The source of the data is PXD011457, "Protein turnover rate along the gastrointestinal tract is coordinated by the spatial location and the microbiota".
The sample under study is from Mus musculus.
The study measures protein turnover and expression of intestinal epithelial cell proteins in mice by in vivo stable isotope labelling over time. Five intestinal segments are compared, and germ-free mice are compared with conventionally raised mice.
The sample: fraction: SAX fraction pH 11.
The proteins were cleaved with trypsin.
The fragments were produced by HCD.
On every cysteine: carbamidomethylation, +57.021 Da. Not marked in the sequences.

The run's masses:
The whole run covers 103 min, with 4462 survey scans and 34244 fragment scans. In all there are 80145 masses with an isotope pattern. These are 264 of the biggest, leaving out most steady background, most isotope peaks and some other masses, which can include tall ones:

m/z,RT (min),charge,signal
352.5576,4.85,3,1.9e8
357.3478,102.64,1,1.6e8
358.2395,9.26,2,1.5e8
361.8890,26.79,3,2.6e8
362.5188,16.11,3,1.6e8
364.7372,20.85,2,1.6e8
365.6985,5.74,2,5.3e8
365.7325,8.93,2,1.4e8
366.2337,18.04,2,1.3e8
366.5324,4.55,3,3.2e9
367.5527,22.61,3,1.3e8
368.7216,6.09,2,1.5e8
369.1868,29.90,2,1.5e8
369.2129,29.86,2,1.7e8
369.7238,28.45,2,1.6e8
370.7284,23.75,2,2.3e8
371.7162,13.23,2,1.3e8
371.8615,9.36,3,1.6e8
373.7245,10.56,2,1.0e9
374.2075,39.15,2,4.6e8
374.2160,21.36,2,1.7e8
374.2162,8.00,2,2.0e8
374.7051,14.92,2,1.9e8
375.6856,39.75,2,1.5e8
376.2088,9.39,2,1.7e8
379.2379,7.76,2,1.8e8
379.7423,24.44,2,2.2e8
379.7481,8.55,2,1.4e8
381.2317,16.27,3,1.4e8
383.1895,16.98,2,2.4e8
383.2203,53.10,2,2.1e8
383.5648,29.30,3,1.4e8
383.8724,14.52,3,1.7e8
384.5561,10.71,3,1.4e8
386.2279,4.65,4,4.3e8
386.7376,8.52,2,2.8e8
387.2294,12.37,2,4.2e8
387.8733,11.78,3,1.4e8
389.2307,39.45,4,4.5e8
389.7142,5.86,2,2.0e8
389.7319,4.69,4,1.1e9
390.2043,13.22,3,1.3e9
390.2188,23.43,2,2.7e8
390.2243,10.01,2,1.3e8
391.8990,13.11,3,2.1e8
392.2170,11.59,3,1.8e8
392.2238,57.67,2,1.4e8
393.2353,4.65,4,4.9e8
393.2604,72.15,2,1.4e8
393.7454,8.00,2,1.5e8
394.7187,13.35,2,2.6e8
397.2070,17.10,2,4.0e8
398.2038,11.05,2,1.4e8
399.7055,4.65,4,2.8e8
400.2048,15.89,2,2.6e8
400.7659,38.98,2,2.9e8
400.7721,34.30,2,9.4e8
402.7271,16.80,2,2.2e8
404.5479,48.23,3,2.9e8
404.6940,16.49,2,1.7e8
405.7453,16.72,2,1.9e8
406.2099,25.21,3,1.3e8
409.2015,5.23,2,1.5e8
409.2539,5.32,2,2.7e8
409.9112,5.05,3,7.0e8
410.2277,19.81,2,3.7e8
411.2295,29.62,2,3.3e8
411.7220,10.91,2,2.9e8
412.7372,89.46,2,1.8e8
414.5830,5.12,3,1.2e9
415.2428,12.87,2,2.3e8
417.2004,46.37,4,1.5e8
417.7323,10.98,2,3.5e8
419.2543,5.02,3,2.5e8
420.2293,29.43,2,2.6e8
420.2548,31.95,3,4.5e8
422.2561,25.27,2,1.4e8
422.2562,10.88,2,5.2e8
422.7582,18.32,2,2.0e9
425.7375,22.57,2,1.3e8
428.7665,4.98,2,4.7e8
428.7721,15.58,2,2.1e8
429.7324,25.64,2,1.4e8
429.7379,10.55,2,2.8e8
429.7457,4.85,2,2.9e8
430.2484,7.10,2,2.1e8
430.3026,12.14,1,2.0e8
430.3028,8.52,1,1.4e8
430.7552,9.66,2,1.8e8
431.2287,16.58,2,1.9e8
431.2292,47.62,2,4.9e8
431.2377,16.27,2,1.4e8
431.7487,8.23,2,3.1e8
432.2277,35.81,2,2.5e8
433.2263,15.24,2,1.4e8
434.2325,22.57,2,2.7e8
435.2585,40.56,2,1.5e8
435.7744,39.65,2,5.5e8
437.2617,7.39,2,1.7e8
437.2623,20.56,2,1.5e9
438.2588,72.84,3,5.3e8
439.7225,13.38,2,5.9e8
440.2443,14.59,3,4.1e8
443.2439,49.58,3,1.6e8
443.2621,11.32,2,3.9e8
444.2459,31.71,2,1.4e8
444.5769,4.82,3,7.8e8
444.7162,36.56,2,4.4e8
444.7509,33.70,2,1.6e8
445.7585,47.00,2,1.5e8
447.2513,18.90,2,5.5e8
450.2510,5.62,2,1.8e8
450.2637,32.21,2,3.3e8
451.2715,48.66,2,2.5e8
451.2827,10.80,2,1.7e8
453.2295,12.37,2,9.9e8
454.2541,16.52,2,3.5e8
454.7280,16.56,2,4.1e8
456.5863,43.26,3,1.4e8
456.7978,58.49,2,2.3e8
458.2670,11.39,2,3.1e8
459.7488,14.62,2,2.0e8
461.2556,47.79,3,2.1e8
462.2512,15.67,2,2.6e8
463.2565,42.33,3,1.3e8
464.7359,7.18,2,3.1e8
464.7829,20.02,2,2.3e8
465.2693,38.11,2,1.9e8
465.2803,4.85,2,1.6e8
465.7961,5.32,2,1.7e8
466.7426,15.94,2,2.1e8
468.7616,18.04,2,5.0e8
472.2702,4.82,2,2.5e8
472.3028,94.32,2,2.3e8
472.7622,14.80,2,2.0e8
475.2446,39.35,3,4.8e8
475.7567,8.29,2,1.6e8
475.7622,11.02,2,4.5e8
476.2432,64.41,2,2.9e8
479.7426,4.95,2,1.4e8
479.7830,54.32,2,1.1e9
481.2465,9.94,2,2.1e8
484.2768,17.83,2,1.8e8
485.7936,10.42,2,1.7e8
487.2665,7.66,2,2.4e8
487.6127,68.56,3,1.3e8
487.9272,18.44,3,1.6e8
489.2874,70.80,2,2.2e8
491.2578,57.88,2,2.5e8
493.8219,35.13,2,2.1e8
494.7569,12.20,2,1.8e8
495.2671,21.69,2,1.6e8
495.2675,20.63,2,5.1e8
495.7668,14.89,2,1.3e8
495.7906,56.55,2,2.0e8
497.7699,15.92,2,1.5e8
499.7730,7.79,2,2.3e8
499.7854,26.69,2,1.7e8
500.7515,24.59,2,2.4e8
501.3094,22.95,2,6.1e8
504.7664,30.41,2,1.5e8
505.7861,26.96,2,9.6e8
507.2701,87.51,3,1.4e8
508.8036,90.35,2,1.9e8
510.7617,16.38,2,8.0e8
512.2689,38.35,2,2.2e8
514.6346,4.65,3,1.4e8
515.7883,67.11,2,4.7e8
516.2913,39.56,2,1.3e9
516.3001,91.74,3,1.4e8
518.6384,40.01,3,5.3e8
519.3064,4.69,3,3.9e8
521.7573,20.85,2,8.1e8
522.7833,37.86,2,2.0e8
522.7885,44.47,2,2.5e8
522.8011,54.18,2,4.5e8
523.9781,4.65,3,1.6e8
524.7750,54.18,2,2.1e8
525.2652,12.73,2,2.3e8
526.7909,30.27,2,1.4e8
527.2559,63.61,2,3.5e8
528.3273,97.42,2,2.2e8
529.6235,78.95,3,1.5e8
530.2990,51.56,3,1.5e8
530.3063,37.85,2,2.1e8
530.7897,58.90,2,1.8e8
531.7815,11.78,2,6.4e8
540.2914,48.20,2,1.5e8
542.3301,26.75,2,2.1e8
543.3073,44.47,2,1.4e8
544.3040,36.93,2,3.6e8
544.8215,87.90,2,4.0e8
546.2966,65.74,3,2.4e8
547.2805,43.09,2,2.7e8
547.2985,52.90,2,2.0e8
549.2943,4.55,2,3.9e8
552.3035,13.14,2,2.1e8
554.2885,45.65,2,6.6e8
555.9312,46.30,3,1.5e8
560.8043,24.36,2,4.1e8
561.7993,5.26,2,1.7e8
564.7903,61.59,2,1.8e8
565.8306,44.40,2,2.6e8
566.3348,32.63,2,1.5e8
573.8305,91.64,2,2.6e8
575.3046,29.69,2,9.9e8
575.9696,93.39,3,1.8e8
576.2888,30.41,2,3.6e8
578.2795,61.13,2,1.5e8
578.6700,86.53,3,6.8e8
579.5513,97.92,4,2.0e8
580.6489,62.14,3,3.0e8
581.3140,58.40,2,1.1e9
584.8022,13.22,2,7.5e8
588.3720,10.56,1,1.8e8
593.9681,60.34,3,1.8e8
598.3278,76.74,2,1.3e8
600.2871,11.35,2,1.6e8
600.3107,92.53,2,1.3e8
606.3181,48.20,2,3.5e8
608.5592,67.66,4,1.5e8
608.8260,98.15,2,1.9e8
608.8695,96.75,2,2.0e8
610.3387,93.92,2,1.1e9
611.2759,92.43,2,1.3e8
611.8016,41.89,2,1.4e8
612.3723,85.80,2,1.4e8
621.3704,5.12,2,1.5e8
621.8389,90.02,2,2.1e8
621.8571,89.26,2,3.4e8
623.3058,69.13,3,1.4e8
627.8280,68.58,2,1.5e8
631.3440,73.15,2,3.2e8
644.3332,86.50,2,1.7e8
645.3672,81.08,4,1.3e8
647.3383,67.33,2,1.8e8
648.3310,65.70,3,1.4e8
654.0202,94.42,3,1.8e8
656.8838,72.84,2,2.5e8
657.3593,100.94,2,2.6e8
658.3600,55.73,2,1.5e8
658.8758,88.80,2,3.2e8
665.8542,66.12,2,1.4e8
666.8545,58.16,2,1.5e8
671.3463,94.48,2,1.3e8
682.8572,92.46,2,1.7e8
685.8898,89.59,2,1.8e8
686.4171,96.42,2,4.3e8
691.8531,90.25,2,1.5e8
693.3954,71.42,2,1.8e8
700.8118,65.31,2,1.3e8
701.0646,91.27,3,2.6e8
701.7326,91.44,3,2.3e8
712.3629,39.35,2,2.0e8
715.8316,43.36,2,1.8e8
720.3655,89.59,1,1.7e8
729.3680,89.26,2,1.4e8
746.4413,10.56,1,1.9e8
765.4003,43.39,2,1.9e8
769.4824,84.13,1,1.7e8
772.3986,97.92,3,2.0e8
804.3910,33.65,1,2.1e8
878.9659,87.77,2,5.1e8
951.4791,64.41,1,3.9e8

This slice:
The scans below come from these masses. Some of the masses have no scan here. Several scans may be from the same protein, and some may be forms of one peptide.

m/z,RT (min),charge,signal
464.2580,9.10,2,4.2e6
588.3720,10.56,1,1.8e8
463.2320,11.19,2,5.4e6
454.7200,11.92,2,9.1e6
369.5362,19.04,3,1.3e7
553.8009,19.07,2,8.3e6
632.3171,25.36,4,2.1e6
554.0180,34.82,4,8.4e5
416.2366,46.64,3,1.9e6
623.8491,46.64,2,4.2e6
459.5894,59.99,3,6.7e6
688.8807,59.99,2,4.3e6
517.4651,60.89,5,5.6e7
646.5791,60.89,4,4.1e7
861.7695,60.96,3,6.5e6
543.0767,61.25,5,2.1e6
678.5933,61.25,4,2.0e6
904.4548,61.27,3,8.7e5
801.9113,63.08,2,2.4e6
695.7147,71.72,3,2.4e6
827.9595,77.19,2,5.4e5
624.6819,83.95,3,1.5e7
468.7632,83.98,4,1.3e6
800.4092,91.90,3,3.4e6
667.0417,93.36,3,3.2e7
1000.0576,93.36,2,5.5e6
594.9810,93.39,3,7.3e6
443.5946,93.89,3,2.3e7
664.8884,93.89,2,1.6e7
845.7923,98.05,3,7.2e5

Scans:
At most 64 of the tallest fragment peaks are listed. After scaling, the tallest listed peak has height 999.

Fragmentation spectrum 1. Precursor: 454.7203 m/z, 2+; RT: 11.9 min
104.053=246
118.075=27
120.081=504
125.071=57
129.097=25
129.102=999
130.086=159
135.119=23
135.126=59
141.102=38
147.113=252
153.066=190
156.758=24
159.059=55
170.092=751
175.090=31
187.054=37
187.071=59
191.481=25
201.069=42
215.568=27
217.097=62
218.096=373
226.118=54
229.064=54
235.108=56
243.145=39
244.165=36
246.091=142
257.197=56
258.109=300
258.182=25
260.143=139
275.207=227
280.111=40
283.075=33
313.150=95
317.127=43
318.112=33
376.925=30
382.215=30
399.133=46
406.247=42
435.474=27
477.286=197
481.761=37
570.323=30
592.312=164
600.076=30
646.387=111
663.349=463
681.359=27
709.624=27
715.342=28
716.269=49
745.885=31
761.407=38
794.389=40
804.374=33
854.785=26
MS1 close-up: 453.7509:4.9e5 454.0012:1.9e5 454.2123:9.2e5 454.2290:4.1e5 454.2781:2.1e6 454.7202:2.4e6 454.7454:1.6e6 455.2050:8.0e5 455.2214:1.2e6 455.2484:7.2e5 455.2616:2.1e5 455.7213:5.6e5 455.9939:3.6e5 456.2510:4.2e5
Potential peptides:
#1 NMADAMKK - almost certain, 99%
What each peak is: {"y1": 147.113, "y2": 275.207, "y3": 406.247, "y4": 477.286, "y5": 592.312, "y6": 663.349, "y7": 794.389, "b2": 246.091, "b3": 317.127, "y1-H2O": 129.102, "y1-NH3": 130.086, "y2-H2O": 257.197, "y2-NH3": 258.182, "b2-NH3": 229.064, "a2": 218.096, "int ADA": 258.109, "int MAD": 318.112, "immonium M": 104.053}

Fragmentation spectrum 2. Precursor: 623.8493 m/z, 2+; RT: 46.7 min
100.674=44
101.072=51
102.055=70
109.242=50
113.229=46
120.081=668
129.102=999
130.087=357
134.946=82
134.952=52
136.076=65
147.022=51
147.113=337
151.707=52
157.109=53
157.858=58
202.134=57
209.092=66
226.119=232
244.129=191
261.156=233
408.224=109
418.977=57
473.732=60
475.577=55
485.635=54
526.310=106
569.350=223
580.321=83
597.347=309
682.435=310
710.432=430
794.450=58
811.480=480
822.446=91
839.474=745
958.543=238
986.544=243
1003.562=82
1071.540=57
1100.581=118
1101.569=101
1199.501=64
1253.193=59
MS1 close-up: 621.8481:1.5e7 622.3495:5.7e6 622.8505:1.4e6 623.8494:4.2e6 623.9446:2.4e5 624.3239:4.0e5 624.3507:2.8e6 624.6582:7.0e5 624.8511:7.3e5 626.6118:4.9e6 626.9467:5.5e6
Potential peptides:
#1 RQLQAIEFNK - almost certain, 99%
What each peak is: {"y1": 147.113, "y2": 261.156, "y3": 408.224, "b4": 526.310, "b5": 597.347, "b6": 710.432, "b7": 839.474, "b8": 986.544, "b9": 1100.581, "y1-H2O": 129.102, "y1-NH3": 130.087, "y2-NH3": 244.129, "b5-NH3": 580.321, "b7-NH3": 822.446, "a5": 569.350, "a6": 682.435, "a7": 811.480, "a8": 958.543, "immonium Q": 101.072, "immonium E": 102.055, "immonium F": 120.081}

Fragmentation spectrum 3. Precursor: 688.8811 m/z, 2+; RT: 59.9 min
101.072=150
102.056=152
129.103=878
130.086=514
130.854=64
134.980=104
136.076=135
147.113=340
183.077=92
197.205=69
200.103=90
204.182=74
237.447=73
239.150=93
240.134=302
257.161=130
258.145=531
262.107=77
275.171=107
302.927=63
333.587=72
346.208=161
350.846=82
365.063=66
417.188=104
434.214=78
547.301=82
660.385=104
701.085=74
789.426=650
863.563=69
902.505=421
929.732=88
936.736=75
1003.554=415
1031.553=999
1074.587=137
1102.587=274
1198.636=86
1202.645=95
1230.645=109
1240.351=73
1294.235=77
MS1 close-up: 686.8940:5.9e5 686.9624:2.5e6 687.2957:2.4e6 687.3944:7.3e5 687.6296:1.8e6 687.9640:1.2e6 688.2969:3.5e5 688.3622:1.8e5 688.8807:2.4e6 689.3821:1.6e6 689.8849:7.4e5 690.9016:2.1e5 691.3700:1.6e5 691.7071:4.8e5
Potential peptides:
#1 YNRLLELEAQK - almost certain, 99%
What each peak is: {"y1": 147.113, "y2": 275.171, "y3": 346.208, "b3": 434.214, "b4": 547.301, "b5": 660.385, "b6": 789.426, "b7": 902.505, "b8": 1031.553, "b9": 1102.587, "b10": 1230.645, "y1-H2O": 129.103, "y1-NH3": 130.086, "y2-H2O": 257.161, "y2-NH3": 258.145, "b3-NH3": 417.188, "a8": 1003.554, "a9": 1074.587, "a10": 1202.645, "int AQ": 200.103, "immonium Q": 101.072, "immonium E": 102.056, "immonium Y": 136.076}

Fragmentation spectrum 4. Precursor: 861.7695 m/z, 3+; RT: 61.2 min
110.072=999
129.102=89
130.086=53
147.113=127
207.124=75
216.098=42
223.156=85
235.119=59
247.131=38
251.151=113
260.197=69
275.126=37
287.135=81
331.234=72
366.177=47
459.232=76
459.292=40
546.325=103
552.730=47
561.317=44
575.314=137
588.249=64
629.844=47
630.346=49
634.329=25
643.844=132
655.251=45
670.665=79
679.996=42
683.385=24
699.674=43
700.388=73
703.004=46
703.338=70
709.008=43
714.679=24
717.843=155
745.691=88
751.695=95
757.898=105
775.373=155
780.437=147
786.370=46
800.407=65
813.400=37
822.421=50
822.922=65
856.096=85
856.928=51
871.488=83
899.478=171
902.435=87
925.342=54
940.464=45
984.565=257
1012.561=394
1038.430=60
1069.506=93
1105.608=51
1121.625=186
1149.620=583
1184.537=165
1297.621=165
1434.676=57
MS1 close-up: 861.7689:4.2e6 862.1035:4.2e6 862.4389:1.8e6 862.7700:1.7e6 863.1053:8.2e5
Potential peptides:
#1 TSNRPLMVIHHLDECPHSQALK - almost certain, 99%
What each peak is: {"y1": 147.113, "y2": 260.197, "y3": 331.234, "y4": 459.292, "y5": 546.325, "y6": 683.385, "y7": 780.437, "y8": 940.464, "y9": 1069.506, "y10": 1184.537, "y11": 1297.621, "y12": 1434.676, "y12^2+": 717.843, "y13^2+": 786.370, "b4": 459.232, "b7": 800.407, "b8": 899.478, "b9": 1012.561, "b10": 1149.620, "b10^2+": 575.314, "b11^2+": 643.844, "b12^2+": 700.388, "b13^2+": 757.898, "b14^2+": 822.421, "b15^2+": 902.435, "y1-H2O": 129.102, "y1-NH3": 130.086, "a8": 871.488, "a9": 984.565, "a10": 1121.625, "precursor-NH3^3+": 856.096, "int PH-CO": 207.124, "int SQ": 216.098, "int IH-CO": 223.156, "int PH": 235.119, "int HH-CO": 247.131, "int IH": 251.151, "int HH": 275.126, "int SQA": 287.135, "int HLD": 366.177, "int PHSQAL": 634.329, "immonium H": 110.072, "b14^2+ isotope": 822.922}

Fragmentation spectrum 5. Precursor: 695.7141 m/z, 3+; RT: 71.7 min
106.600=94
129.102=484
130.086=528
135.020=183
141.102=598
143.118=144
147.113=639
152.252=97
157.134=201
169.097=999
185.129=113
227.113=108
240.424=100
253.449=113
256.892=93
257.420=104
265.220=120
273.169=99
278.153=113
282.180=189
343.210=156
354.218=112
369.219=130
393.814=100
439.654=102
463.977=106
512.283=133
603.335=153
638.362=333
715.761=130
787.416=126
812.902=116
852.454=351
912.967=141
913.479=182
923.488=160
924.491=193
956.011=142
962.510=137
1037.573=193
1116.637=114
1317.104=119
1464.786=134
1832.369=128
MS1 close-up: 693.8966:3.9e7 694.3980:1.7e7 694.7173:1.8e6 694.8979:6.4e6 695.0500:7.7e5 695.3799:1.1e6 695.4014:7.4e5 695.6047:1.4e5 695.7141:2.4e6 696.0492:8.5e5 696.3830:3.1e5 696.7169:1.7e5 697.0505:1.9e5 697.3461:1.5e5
Potential peptides:
#1 SRVPPTVTNAVSWRSEGIK picked at isotope +1 - highly likely, 90%
What each peak is: {"y1": 147.113, "y8": 962.510, "b3": 343.210, "b6": 638.362, "b7^2+": 369.219, "b10^2+": 512.283, "b17^2+": 912.967, "y1-H2O": 129.102, "y1-NH3": 130.086, "b2-NH3": 227.113}

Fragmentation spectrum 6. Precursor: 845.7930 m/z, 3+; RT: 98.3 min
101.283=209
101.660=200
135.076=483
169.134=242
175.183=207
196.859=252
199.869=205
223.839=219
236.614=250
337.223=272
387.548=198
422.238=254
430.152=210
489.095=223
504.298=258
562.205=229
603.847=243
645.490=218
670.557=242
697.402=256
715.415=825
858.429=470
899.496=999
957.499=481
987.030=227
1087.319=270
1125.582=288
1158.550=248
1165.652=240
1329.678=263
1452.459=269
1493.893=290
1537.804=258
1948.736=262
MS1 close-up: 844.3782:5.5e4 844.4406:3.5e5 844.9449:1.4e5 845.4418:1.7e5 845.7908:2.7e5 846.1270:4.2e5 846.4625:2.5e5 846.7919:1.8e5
Potential peptides:
#1 VSVTAREDVPAFGPPLPSPPVFQK - highly likely, 90%
What each peak is: {"y3": 422.238, "y6": 715.415, "y8": 899.496, "y11^2+": 603.847, "b8": 858.429, "b9": 957.499, "b11": 1125.582, "b13": 1329.678}

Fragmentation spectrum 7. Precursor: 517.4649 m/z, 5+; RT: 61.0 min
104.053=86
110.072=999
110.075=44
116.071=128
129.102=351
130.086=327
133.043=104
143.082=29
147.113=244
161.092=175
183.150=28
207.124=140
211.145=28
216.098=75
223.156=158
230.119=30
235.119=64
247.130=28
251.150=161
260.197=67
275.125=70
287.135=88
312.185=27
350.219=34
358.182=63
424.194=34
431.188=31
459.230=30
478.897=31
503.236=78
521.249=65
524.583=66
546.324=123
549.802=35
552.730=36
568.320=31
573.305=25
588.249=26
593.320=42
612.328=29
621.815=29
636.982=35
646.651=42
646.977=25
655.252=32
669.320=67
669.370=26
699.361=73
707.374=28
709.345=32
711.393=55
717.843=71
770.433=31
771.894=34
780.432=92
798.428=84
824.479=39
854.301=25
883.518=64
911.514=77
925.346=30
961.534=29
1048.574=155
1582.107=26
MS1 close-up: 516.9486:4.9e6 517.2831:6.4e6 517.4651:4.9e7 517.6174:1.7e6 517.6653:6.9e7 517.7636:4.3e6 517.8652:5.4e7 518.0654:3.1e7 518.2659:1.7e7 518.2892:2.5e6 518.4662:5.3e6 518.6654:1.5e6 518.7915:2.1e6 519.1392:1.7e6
Same neutral mass as scan 4, at another charge and at about the same time. Shared peaks include scan 4's b4, y1, y2, y5, y7 and y12^2+.
Potential peptides:
#1 TSNRPLMVIHHLDECPHSQALK - highly likely, 90%
What each peak is: {"y1": 147.113, "y2": 260.197, "y5": 546.324, "y7": 780.432, "y12^2+": 717.843, "y12^3+": 478.897, "y13^3+": 524.583, "b4": 459.230, "b4^2+": 230.119, "b6": 669.370, "y1-H2O": 129.102, "y1-NH3": 130.086, "a2": 161.092, "int PL-CO": 183.150, "int PH-CO": 207.124, "int PL": 211.145, "int SQ": 216.098, "int IH-CO": 223.156, "int PH": 235.119, "int HH-CO": 247.130, "int IH": 251.150, "int HH": 275.125, "int SQA": 287.135, "int VIH": 350.219, "int SNR": 358.182, "int HSQA": 424.194, "int HHLD": 503.236, "int PHSQA": 521.249, "immonium M": 104.053, "immonium H": 110.072, "immonium C(cam)": 133.043}

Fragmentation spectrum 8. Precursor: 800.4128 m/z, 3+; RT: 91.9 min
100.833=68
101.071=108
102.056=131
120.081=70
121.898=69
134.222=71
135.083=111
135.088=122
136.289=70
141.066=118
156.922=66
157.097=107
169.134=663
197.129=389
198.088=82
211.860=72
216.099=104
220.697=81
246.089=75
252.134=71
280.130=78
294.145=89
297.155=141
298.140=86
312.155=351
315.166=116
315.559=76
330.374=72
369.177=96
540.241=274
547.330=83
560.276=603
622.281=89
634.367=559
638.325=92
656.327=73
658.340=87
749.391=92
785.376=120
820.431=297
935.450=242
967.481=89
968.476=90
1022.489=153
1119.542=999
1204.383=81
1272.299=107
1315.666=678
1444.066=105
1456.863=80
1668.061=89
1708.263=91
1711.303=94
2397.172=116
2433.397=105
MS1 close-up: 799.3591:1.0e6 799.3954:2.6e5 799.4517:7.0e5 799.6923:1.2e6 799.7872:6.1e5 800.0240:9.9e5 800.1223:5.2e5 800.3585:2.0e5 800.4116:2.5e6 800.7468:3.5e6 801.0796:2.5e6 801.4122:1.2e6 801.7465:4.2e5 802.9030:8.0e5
Potential peptides:
#1 QSVANGVEISVPVPSDADSPRFK - almost certain, 99%
What each peak is: {"y4": 547.330, "y5": 634.367, "y6": 749.391, "y7": 820.431, "y8": 935.450, "y9": 1022.489, "y10": 1119.542, "y10^2+": 560.276, "y12": 1315.666, "y12^2+": 658.340, "b2": 216.099, "b3": 315.166, "b7": 656.327, "b8": 785.376, "b2-H2O": 198.088, "b3-H2O": 297.155, "b3-NH3": 298.140, "b4-NH3": 369.177, "b6-NH3": 540.241, "b7-H2O": 638.325, "b10-H2O": 967.481, "b10-NH3": 968.476, "a1": 101.071, "int GV": 157.097, "int VP-CO": 169.134, "int VP": 197.129, "immonium E": 102.056, "immonium F": 120.081}

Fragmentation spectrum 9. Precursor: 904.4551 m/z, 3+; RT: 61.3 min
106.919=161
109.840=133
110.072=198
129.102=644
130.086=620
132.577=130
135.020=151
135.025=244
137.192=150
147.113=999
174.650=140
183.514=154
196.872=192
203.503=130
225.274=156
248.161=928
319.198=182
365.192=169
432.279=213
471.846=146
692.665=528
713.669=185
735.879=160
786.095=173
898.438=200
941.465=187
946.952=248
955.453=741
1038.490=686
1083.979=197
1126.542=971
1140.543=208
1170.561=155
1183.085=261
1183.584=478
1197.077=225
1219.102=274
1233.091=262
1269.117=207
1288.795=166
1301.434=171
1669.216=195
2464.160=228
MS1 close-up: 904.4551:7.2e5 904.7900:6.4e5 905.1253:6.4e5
Potential peptides:
#1 INHEGEVNRARYMPQNPCIIATK - highly likely, 90%
What each peak is: {"y1": 147.113, "y2": 248.161, "y3": 319.198, "y4": 432.279, "b3": 365.192, "b15^2+": 898.438, "b16^2+": 955.453, "b18^2+": 1083.979, "b19^2+": 1140.543, "b20^2+": 1197.077, "b21": 2464.160, "y1-H2O": 129.102, "y1-NH3": 130.086, "b16-NH3^2+": 946.952, "immonium H": 110.072}

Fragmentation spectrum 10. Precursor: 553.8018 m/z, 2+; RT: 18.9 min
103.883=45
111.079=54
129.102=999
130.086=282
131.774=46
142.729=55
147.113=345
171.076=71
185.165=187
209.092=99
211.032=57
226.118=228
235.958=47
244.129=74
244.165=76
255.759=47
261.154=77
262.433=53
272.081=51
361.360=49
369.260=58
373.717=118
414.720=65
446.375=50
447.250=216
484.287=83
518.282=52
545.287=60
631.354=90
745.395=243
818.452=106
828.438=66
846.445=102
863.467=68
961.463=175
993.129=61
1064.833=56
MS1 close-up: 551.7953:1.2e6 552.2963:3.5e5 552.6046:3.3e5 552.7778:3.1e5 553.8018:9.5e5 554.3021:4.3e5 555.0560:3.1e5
Potential peptides:
#1 VIRDFNTNK - almost certain, 99%
What each peak is: {"y1": 147.113, "y2": 261.154, "b3": 369.260, "b4": 484.287, "b5": 631.354, "b6": 745.395, "b7": 846.445, "y1-H2O": 129.102, "y1-NH3": 130.086, "y2-NH3": 244.129, "b7-H2O": 828.438, "b7-H2O^2+": 414.720, "a2": 185.165, "a7": 818.452, "precursor-NH3^2+": 545.287}

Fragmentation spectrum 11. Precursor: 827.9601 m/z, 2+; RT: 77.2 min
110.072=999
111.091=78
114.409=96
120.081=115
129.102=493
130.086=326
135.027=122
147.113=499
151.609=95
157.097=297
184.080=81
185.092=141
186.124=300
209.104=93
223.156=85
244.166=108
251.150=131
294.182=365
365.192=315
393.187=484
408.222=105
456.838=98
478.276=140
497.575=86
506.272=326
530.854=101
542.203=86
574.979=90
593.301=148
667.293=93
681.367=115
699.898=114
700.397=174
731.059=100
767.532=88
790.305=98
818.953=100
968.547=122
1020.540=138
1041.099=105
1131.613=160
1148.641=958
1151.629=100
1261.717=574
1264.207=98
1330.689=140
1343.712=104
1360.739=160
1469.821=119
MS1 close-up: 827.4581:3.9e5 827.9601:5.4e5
Potential peptides:
#1 SPAHLSLIREAANFK picked at isotope +1 - almost certain, 99%
What each peak is: {"y1": 147.113, "y2": 294.182, "y3": 408.222, "y10": 1148.641, "y11": 1261.717, "y12^2+": 699.898, "y13": 1469.821, "b2": 185.092, "b4": 393.187, "b5": 506.272, "b6": 593.301, "b13": 1360.739, "y1-H2O": 129.102, "y1-NH3": 130.086, "y10-NH3": 1131.613, "b13-NH3": 1343.712, "a2": 157.097, "a4": 365.192, "a5": 478.276, "precursor-NH3^2+": 818.953, "int AH": 209.104, "int HL-CO": 223.156, "int HL": 251.150, "immonium H": 110.072, "immonium F": 120.081, "y12^2+ isotope": 700.397}

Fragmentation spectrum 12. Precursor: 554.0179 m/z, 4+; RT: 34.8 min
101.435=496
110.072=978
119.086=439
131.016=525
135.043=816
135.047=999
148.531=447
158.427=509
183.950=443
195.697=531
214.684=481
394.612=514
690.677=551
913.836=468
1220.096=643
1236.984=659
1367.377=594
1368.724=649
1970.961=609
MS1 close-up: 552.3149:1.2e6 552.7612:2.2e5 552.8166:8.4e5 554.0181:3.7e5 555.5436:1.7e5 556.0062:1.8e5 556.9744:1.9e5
Potential peptides: not identified

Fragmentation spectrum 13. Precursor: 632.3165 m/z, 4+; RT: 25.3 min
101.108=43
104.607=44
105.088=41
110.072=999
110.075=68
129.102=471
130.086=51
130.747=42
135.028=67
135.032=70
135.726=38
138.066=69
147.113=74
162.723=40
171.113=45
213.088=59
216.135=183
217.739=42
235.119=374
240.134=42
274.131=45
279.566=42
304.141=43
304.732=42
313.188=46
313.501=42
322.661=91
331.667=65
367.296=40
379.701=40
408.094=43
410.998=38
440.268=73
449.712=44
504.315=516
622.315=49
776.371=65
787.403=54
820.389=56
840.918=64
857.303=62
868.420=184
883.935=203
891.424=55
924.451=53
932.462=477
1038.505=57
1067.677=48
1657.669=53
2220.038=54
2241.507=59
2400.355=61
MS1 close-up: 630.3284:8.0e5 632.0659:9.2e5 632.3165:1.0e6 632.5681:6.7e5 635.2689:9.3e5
Potential peptides:
#1 HPSKPDPSGECNPDLRLRGHQK picked at isotope +1 - highly likely, 90%
What each peak is: {"y1": 147.113, "y8^2+": 504.315, "y15^2+": 883.935, "y16^2+": 932.462, "y18^2+": 1038.505, "b2": 235.119, "b6^2+": 331.667, "y1-H2O": 129.102, "y1-NH3": 130.086, "b3-H2O": 304.141, "b6-H2O^2+": 322.661, "int PD": 213.088, "int SK": 216.135, "int PSK": 313.188, "immonium K": 101.108, "immonium H": 110.072}

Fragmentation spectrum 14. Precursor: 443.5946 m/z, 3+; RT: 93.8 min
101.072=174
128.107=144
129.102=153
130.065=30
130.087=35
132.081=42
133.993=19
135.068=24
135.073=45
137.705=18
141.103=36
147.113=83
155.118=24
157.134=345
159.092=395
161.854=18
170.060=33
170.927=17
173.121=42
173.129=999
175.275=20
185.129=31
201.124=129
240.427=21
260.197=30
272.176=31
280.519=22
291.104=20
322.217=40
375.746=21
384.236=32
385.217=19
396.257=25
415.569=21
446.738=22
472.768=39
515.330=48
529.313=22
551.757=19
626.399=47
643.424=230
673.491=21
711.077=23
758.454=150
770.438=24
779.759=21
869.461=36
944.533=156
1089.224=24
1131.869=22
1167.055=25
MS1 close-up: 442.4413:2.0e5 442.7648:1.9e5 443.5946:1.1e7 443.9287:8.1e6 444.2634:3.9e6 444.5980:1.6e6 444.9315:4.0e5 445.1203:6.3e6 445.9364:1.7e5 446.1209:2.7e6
Potential peptides:
#1 TVALWDLRNLK - almost certain, 99%
What each peak is: {"y1": 147.113, "y2": 260.197, "y5": 643.424, "y5^2+": 322.217, "y6": 758.454, "y7": 944.533, "y7^2+": 472.768, "y8^2+": 529.313, "b2": 201.124, "y1-H2O": 129.102, "y1-NH3": 130.087, "y5-NH3": 626.399, "a2": 173.129, "int AL-CO": 157.134, "int AL": 185.129, "int LRN": 384.236, "int DLR": 385.217, "immonium W": 159.092}

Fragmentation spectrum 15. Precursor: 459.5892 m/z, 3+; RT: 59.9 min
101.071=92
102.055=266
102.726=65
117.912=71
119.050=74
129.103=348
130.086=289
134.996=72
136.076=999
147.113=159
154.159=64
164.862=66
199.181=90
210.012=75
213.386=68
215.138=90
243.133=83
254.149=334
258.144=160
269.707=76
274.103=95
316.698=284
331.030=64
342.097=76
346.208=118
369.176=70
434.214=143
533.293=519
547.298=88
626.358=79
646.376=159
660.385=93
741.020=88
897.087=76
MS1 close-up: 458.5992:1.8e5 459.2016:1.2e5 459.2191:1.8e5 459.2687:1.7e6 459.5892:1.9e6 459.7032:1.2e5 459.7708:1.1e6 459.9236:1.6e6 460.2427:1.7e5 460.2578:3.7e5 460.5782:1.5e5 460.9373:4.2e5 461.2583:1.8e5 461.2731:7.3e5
The same neutral mass as scan 3, at another charge and at about the same time. Shared peaks include that scan's b3, b4, b5, y1 and y3.
Potential peptides:
#1 YNRLLELEAQK - almost certain, 99%
What each peak is: {"y1": 147.113, "y3": 346.208, "b3": 434.214, "b4": 547.298, "b5": 660.385, "y1-H2O": 129.103, "y1-NH3": 130.086, "y2-NH3": 258.144, "immonium Q": 101.071, "immonium E": 102.055, "immonium Y": 136.076}

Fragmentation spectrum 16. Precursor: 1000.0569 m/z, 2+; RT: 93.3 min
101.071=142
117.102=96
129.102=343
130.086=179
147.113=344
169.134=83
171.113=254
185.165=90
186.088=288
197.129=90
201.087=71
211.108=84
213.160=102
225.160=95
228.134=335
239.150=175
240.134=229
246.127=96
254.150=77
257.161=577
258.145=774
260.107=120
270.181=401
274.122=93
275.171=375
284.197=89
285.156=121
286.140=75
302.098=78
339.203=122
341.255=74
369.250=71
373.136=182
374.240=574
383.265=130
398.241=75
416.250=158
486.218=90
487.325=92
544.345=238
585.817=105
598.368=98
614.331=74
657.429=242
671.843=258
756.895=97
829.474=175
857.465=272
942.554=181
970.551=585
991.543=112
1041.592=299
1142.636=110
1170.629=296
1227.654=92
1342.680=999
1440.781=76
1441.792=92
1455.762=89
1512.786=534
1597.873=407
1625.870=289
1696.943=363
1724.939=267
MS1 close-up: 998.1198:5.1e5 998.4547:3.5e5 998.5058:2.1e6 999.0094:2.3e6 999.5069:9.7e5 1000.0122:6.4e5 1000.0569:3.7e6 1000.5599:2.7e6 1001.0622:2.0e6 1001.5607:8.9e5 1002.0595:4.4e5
Potential peptides:
#1 AGTIVRCVIAEGDLGIVQK - almost certain, 99%
What each peak is: {"y1": 147.113, "y2": 275.171, "y3": 374.240, "y4": 487.325, "y5": 544.345, "y6": 657.429, "y8": 829.474, "y11": 1142.636, "b6": 598.368, "b8": 857.465, "b9": 970.551, "b10": 1041.592, "b11": 1170.629, "b11^2+": 585.817, "b12": 1227.654, "b12^2+": 614.331, "b13": 1342.680, "b13^2+": 671.843, "b14": 1455.762, "b15": 1512.786, "b15^2+": 756.895, "b16": 1625.870, "b17": 1724.939, "y1-H2O": 129.102, "y1-NH3": 130.086, "y2-H2O": 257.161, "y2-NH3": 258.145, "a2": 101.071, "a9": 942.554, "a16": 1597.873, "a17": 1696.943, "precursor-NH3^2+": 991.543, "int LG": 171.113, "int IV-CO": 185.165, "int AE": 201.087, "int IV": 213.160, "int VQ": 228.134, "int CV": 260.107, "int GIV": 270.181, "int VIA": 284.197, "int GDL": 286.140, "int EGD": 302.098, "int AEGD": 373.136, "int LGIV": 383.265, "int GIVQ": 398.241}

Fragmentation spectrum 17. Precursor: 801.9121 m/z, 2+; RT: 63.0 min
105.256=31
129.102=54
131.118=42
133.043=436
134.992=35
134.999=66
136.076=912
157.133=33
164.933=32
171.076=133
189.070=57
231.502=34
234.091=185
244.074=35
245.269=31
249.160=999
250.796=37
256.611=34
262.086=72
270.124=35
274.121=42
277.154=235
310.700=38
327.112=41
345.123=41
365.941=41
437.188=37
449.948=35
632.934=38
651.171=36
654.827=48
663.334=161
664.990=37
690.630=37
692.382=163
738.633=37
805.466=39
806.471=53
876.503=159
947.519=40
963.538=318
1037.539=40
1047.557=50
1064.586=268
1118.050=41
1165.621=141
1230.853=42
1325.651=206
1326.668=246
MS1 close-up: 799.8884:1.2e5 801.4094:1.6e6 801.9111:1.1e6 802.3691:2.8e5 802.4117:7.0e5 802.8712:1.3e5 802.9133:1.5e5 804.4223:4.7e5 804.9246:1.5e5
Potential peptides:
#1 YICTTSAIQNRFK picked at isotope +1 - almost certain, 99%
What each peak is: {"y5": 692.382, "y6": 805.466, "y7": 876.503, "y8": 963.538, "y9": 1064.586, "y10": 1165.621, "y11": 1325.651, "y11^2+": 663.334, "b2": 277.154, "b3": 437.188, "b11^2+": 654.827, "y1-H2O": 129.102, "y9-NH3": 1047.557, "a2": 249.160, "int CT-CO": 234.091, "int CT-H2O": 244.074, "int CT": 262.086, "int IC": 274.121, "immonium C(cam)": 133.043, "immonium Y": 136.076, "y6 isotope": 806.471}

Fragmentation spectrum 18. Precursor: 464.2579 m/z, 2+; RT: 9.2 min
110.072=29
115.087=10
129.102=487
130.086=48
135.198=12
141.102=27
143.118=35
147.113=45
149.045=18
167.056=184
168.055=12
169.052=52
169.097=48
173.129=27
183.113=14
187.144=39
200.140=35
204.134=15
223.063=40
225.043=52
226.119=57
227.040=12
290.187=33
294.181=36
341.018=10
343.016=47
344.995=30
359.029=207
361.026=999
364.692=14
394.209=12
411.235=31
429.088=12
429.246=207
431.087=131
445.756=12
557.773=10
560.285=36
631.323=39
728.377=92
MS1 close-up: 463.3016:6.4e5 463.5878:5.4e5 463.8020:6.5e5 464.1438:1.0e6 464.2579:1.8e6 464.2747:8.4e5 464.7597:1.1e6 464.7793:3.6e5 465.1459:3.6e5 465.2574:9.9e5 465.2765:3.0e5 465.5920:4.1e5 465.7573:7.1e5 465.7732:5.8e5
Potential peptides:
#1 AKPAMPQGK - almost certain, 99%
What each peak is: {"y1": 147.113, "y2": 204.134, "y4": 429.246, "y5": 560.285, "y6": 631.323, "y7": 728.377, "y7^2+": 364.692, "b2": 200.140, "y1-H2O": 129.102, "y1-NH3": 130.086, "y4-H2O": 411.235, "b2-NH3": 183.113}

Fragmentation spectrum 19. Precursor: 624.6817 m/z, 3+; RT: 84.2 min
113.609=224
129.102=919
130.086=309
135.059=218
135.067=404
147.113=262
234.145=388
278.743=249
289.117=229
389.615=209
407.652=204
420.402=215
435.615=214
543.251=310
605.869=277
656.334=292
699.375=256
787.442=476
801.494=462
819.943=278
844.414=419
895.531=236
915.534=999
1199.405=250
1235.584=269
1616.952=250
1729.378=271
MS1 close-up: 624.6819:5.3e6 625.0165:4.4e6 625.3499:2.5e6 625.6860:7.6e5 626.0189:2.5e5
Potential peptides:
#1 DAERAISTLNGLRLQSK - almost certain, 99%
What each peak is: {"y1": 147.113, "y2": 234.145, "y7": 801.494, "y8": 915.534, "b5": 543.251, "b6": 656.334, "b8": 844.414, "b13^2+": 699.375, "b15^2+": 819.943, "y1-H2O": 129.102, "y1-NH3": 130.086}

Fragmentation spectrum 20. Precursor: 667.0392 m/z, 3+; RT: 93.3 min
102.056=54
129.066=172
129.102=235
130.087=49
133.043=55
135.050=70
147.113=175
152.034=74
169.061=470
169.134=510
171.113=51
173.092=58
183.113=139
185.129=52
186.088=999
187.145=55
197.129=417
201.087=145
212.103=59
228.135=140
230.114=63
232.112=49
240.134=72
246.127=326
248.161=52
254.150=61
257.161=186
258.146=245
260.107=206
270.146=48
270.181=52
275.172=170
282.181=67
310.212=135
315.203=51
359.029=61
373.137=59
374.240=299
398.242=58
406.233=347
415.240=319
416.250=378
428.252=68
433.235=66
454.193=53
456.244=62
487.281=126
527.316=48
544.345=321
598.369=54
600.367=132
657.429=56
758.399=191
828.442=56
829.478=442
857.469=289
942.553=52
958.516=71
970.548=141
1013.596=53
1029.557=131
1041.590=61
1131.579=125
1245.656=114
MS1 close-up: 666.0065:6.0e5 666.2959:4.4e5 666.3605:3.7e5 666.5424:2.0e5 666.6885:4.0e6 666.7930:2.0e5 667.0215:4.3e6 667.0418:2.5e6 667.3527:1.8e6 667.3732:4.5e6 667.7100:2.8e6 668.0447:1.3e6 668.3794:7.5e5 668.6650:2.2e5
The same neutral mass as scan 16, in a different charge state and at about the same time. The peaks in common include that scan's b9, b10, y1, y2, y3, y5, y6 and y8.
Potential peptides:
#1 AGTIVRCVIAEGDLGIVQK - almost certain, 99%
What each peak is: {"y1": 147.113, "y2": 275.172, "y3": 374.240, "y5": 544.345, "y6": 657.429, "y8": 829.478, "y8^2+": 415.240, "y9": 958.516, "y10": 1029.557, "b2": 129.066, "b3": 230.114, "b6": 598.369, "b7": 758.399, "b8": 857.469, "b9": 970.548, "b10": 1041.590, "y1-H2O": 129.102, "y1-NH3": 130.087, "y2-H2O": 257.161, "y2-NH3": 258.146, "y5-NH3": 527.316, "y8-H2O^2+": 406.233, "b3-H2O": 212.103, "a9": 942.553, "a10": 1013.596, "int GIV": 270.181, "int AEGD": 373.137, "int GIVQ": 398.242, "immonium E": 102.056, "immonium C(cam)": 133.043}

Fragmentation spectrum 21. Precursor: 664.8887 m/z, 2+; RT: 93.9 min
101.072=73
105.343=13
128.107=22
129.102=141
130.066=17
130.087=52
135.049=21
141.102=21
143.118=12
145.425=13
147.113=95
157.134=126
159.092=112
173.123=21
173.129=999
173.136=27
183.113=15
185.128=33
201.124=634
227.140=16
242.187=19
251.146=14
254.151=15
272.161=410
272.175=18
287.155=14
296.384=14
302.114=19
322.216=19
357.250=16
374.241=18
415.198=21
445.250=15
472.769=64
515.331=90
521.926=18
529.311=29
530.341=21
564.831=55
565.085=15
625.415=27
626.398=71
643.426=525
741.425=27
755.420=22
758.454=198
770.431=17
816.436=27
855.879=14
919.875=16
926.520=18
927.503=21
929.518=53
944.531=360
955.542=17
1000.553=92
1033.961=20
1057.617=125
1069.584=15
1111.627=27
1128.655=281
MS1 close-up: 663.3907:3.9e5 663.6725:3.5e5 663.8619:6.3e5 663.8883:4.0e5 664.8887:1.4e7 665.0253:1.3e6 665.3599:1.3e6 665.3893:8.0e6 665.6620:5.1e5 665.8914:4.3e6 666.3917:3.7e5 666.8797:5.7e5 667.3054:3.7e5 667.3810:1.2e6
Same neutral mass as scan 14, at another charge and at about the same time. Shared peaks include scan 14's b2, y1, y5, y5^2+, y6, y7, y7^2+ and y8^2+.
Potential peptides:
#1 TVALWDLRNLK - almost certain, 99%
What each peak is: {"y1": 147.113, "y3": 374.241, "y4": 530.341, "y5": 643.426, "y5^2+": 322.216, "y6": 758.454, "y7": 944.531, "y7^2+": 472.769, "y8": 1057.617, "y8^2+": 529.311, "y9": 1128.655, "y9^2+": 564.831, "b2": 201.124, "b3": 272.161, "b8": 955.542, "b9": 1069.584, "y1-H2O": 129.102, "y1-NH3": 130.087, "y2-H2O": 242.187, "y5-NH3": 626.398, "y6-NH3": 741.425, "y7-H2O": 926.520, "y7-NH3": 927.503, "y9-NH3": 1111.627, "b2-H2O": 183.113, "b3-H2O": 254.151, "a2": 173.129, "int AL-CO": 157.134, "int AL": 185.128, "int WD": 302.114, "int LWD": 415.198, "immonium W": 159.092}

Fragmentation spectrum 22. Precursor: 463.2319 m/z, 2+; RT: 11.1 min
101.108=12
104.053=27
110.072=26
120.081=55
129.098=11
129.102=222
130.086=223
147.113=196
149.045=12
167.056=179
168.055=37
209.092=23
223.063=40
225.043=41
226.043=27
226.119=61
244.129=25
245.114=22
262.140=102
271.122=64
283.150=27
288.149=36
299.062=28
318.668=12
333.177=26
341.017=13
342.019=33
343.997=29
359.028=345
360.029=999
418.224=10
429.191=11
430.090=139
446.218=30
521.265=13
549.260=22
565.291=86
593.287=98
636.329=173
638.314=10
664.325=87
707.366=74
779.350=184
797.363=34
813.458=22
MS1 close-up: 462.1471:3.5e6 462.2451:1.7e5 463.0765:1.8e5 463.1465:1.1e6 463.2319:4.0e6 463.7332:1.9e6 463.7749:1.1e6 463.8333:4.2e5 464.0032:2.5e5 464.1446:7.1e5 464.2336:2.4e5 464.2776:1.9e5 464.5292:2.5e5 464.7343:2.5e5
Potential peptides:
#1 MRGTFADK - almost certain, 99%
What each peak is: {"y1": 147.113, "y2": 262.140, "y3": 333.177, "y6": 638.314, "b2": 288.149, "b4": 446.218, "b5": 593.287, "b6": 664.325, "b7": 779.350, "y1-H2O": 129.102, "y1-NH3": 130.086, "y2-H2O": 244.129, "y2-NH3": 245.114, "b2-NH3": 271.122, "b4-NH3": 429.191, "a4": 418.224, "a5": 565.291, "a6": 636.329, "immonium K": 101.108, "immonium M": 104.053, "immonium F": 120.081}

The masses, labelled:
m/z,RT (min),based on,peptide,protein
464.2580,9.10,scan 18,AKPAMPQGK,Acly
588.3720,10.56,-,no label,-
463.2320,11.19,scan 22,MRGTFADK,Snrpb2
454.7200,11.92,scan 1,NMADAMKK,Acly
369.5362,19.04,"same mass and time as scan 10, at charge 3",VIRDFNTNK,Elavl1 (or a close relative)
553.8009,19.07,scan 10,VIRDFNTNK,Elavl1 (or a close relative)
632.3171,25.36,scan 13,HPSKPDPSGECNPDLRLRGHQK picked at isotope +1,Rbbp4
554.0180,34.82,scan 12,no label,-
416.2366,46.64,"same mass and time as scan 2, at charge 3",RQLQAIEFNK,Srp72
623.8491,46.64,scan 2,RQLQAIEFNK,Srp72
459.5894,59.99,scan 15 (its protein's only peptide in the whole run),YNRLLELEAQK,B3gnt3 (rests on one peptide)
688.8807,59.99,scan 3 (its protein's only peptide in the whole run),YNRLLELEAQK,B3gnt3 (rests on one peptide)
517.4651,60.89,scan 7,TSNRPLMVIHHLDECPHSQALK,Agr2
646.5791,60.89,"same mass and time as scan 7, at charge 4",TSNRPLMVIHHLDECPHSQALK,Agr2
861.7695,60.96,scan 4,TSNRPLMVIHHLDECPHSQALK,Agr2
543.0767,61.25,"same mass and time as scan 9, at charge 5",INHEGEVNRARYMPQNPCIIATK,Rbbp4
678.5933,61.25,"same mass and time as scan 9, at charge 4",INHEGEVNRARYMPQNPCIIATK,Rbbp4
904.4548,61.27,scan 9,INHEGEVNRARYMPQNPCIIATK,Rbbp4
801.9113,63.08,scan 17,YICTTSAIQNRFK picked at isotope +1,Acly
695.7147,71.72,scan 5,SRVPPTVTNAVSWRSEGIK picked at isotope +1,Ap1m2
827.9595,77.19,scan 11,SPAHLSLIREAANFK picked at isotope +1,Srp72
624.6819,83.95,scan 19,DAERAISTLNGLRLQSK,Elavl1
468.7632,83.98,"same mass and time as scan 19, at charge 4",DAERAISTLNGLRLQSK,Elavl1
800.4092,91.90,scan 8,QSVANGVEISVPVPSDADSPRFK,Ap1m2
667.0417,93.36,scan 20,AGTIVRCVIAEGDLGIVQK,Bpnt1
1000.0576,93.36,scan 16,AGTIVRCVIAEGDLGIVQK,Bpnt1
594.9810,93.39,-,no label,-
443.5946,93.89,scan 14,TVALWDLRNLK,Rbbp4 (or a close relative)
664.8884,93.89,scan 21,TVALWDLRNLK,Rbbp4 (or a close relative)
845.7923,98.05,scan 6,VSVTAREDVPAFGPPLPSPPVFQK,Rap1gap2

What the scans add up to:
- Scans 1, 17 and 18: 3 peptides of ATP-citrate synthase (Acly, Q91V92). These scans cover residues 18-30, 470-478 and 545-552 of its 1091 residues.
- Scans 2 and 11: 2 peptides of Signal recognition particle subunit SRP72 (Srp72, F8VQC1). These scans cover residues 301-310 and 443-457 of its 671 residues.
- Scans 5 and 8: 2 peptides of AP-1 complex subunit mu-2 (Ap1m2, Q9WVP1). These scans cover residues 147-165 and 304-326 of its 423 residues.
- Scans 9, 13, 14 and 21: 3 peptides of Histone-binding protein RBBP4 (Rbbp4, Q60972). These scans cover residues 121-143, 157-178 and 297-307 of its 425 residues. 1 of the peptides could also come from a close relative.
- Scans 10 and 19: 2 peptides of ELAV-like protein 1 (Elavl1, P70372). These scans cover residues 73-89 and 275-283 of its 326 residues. 1 of the peptides could also come from a close relative.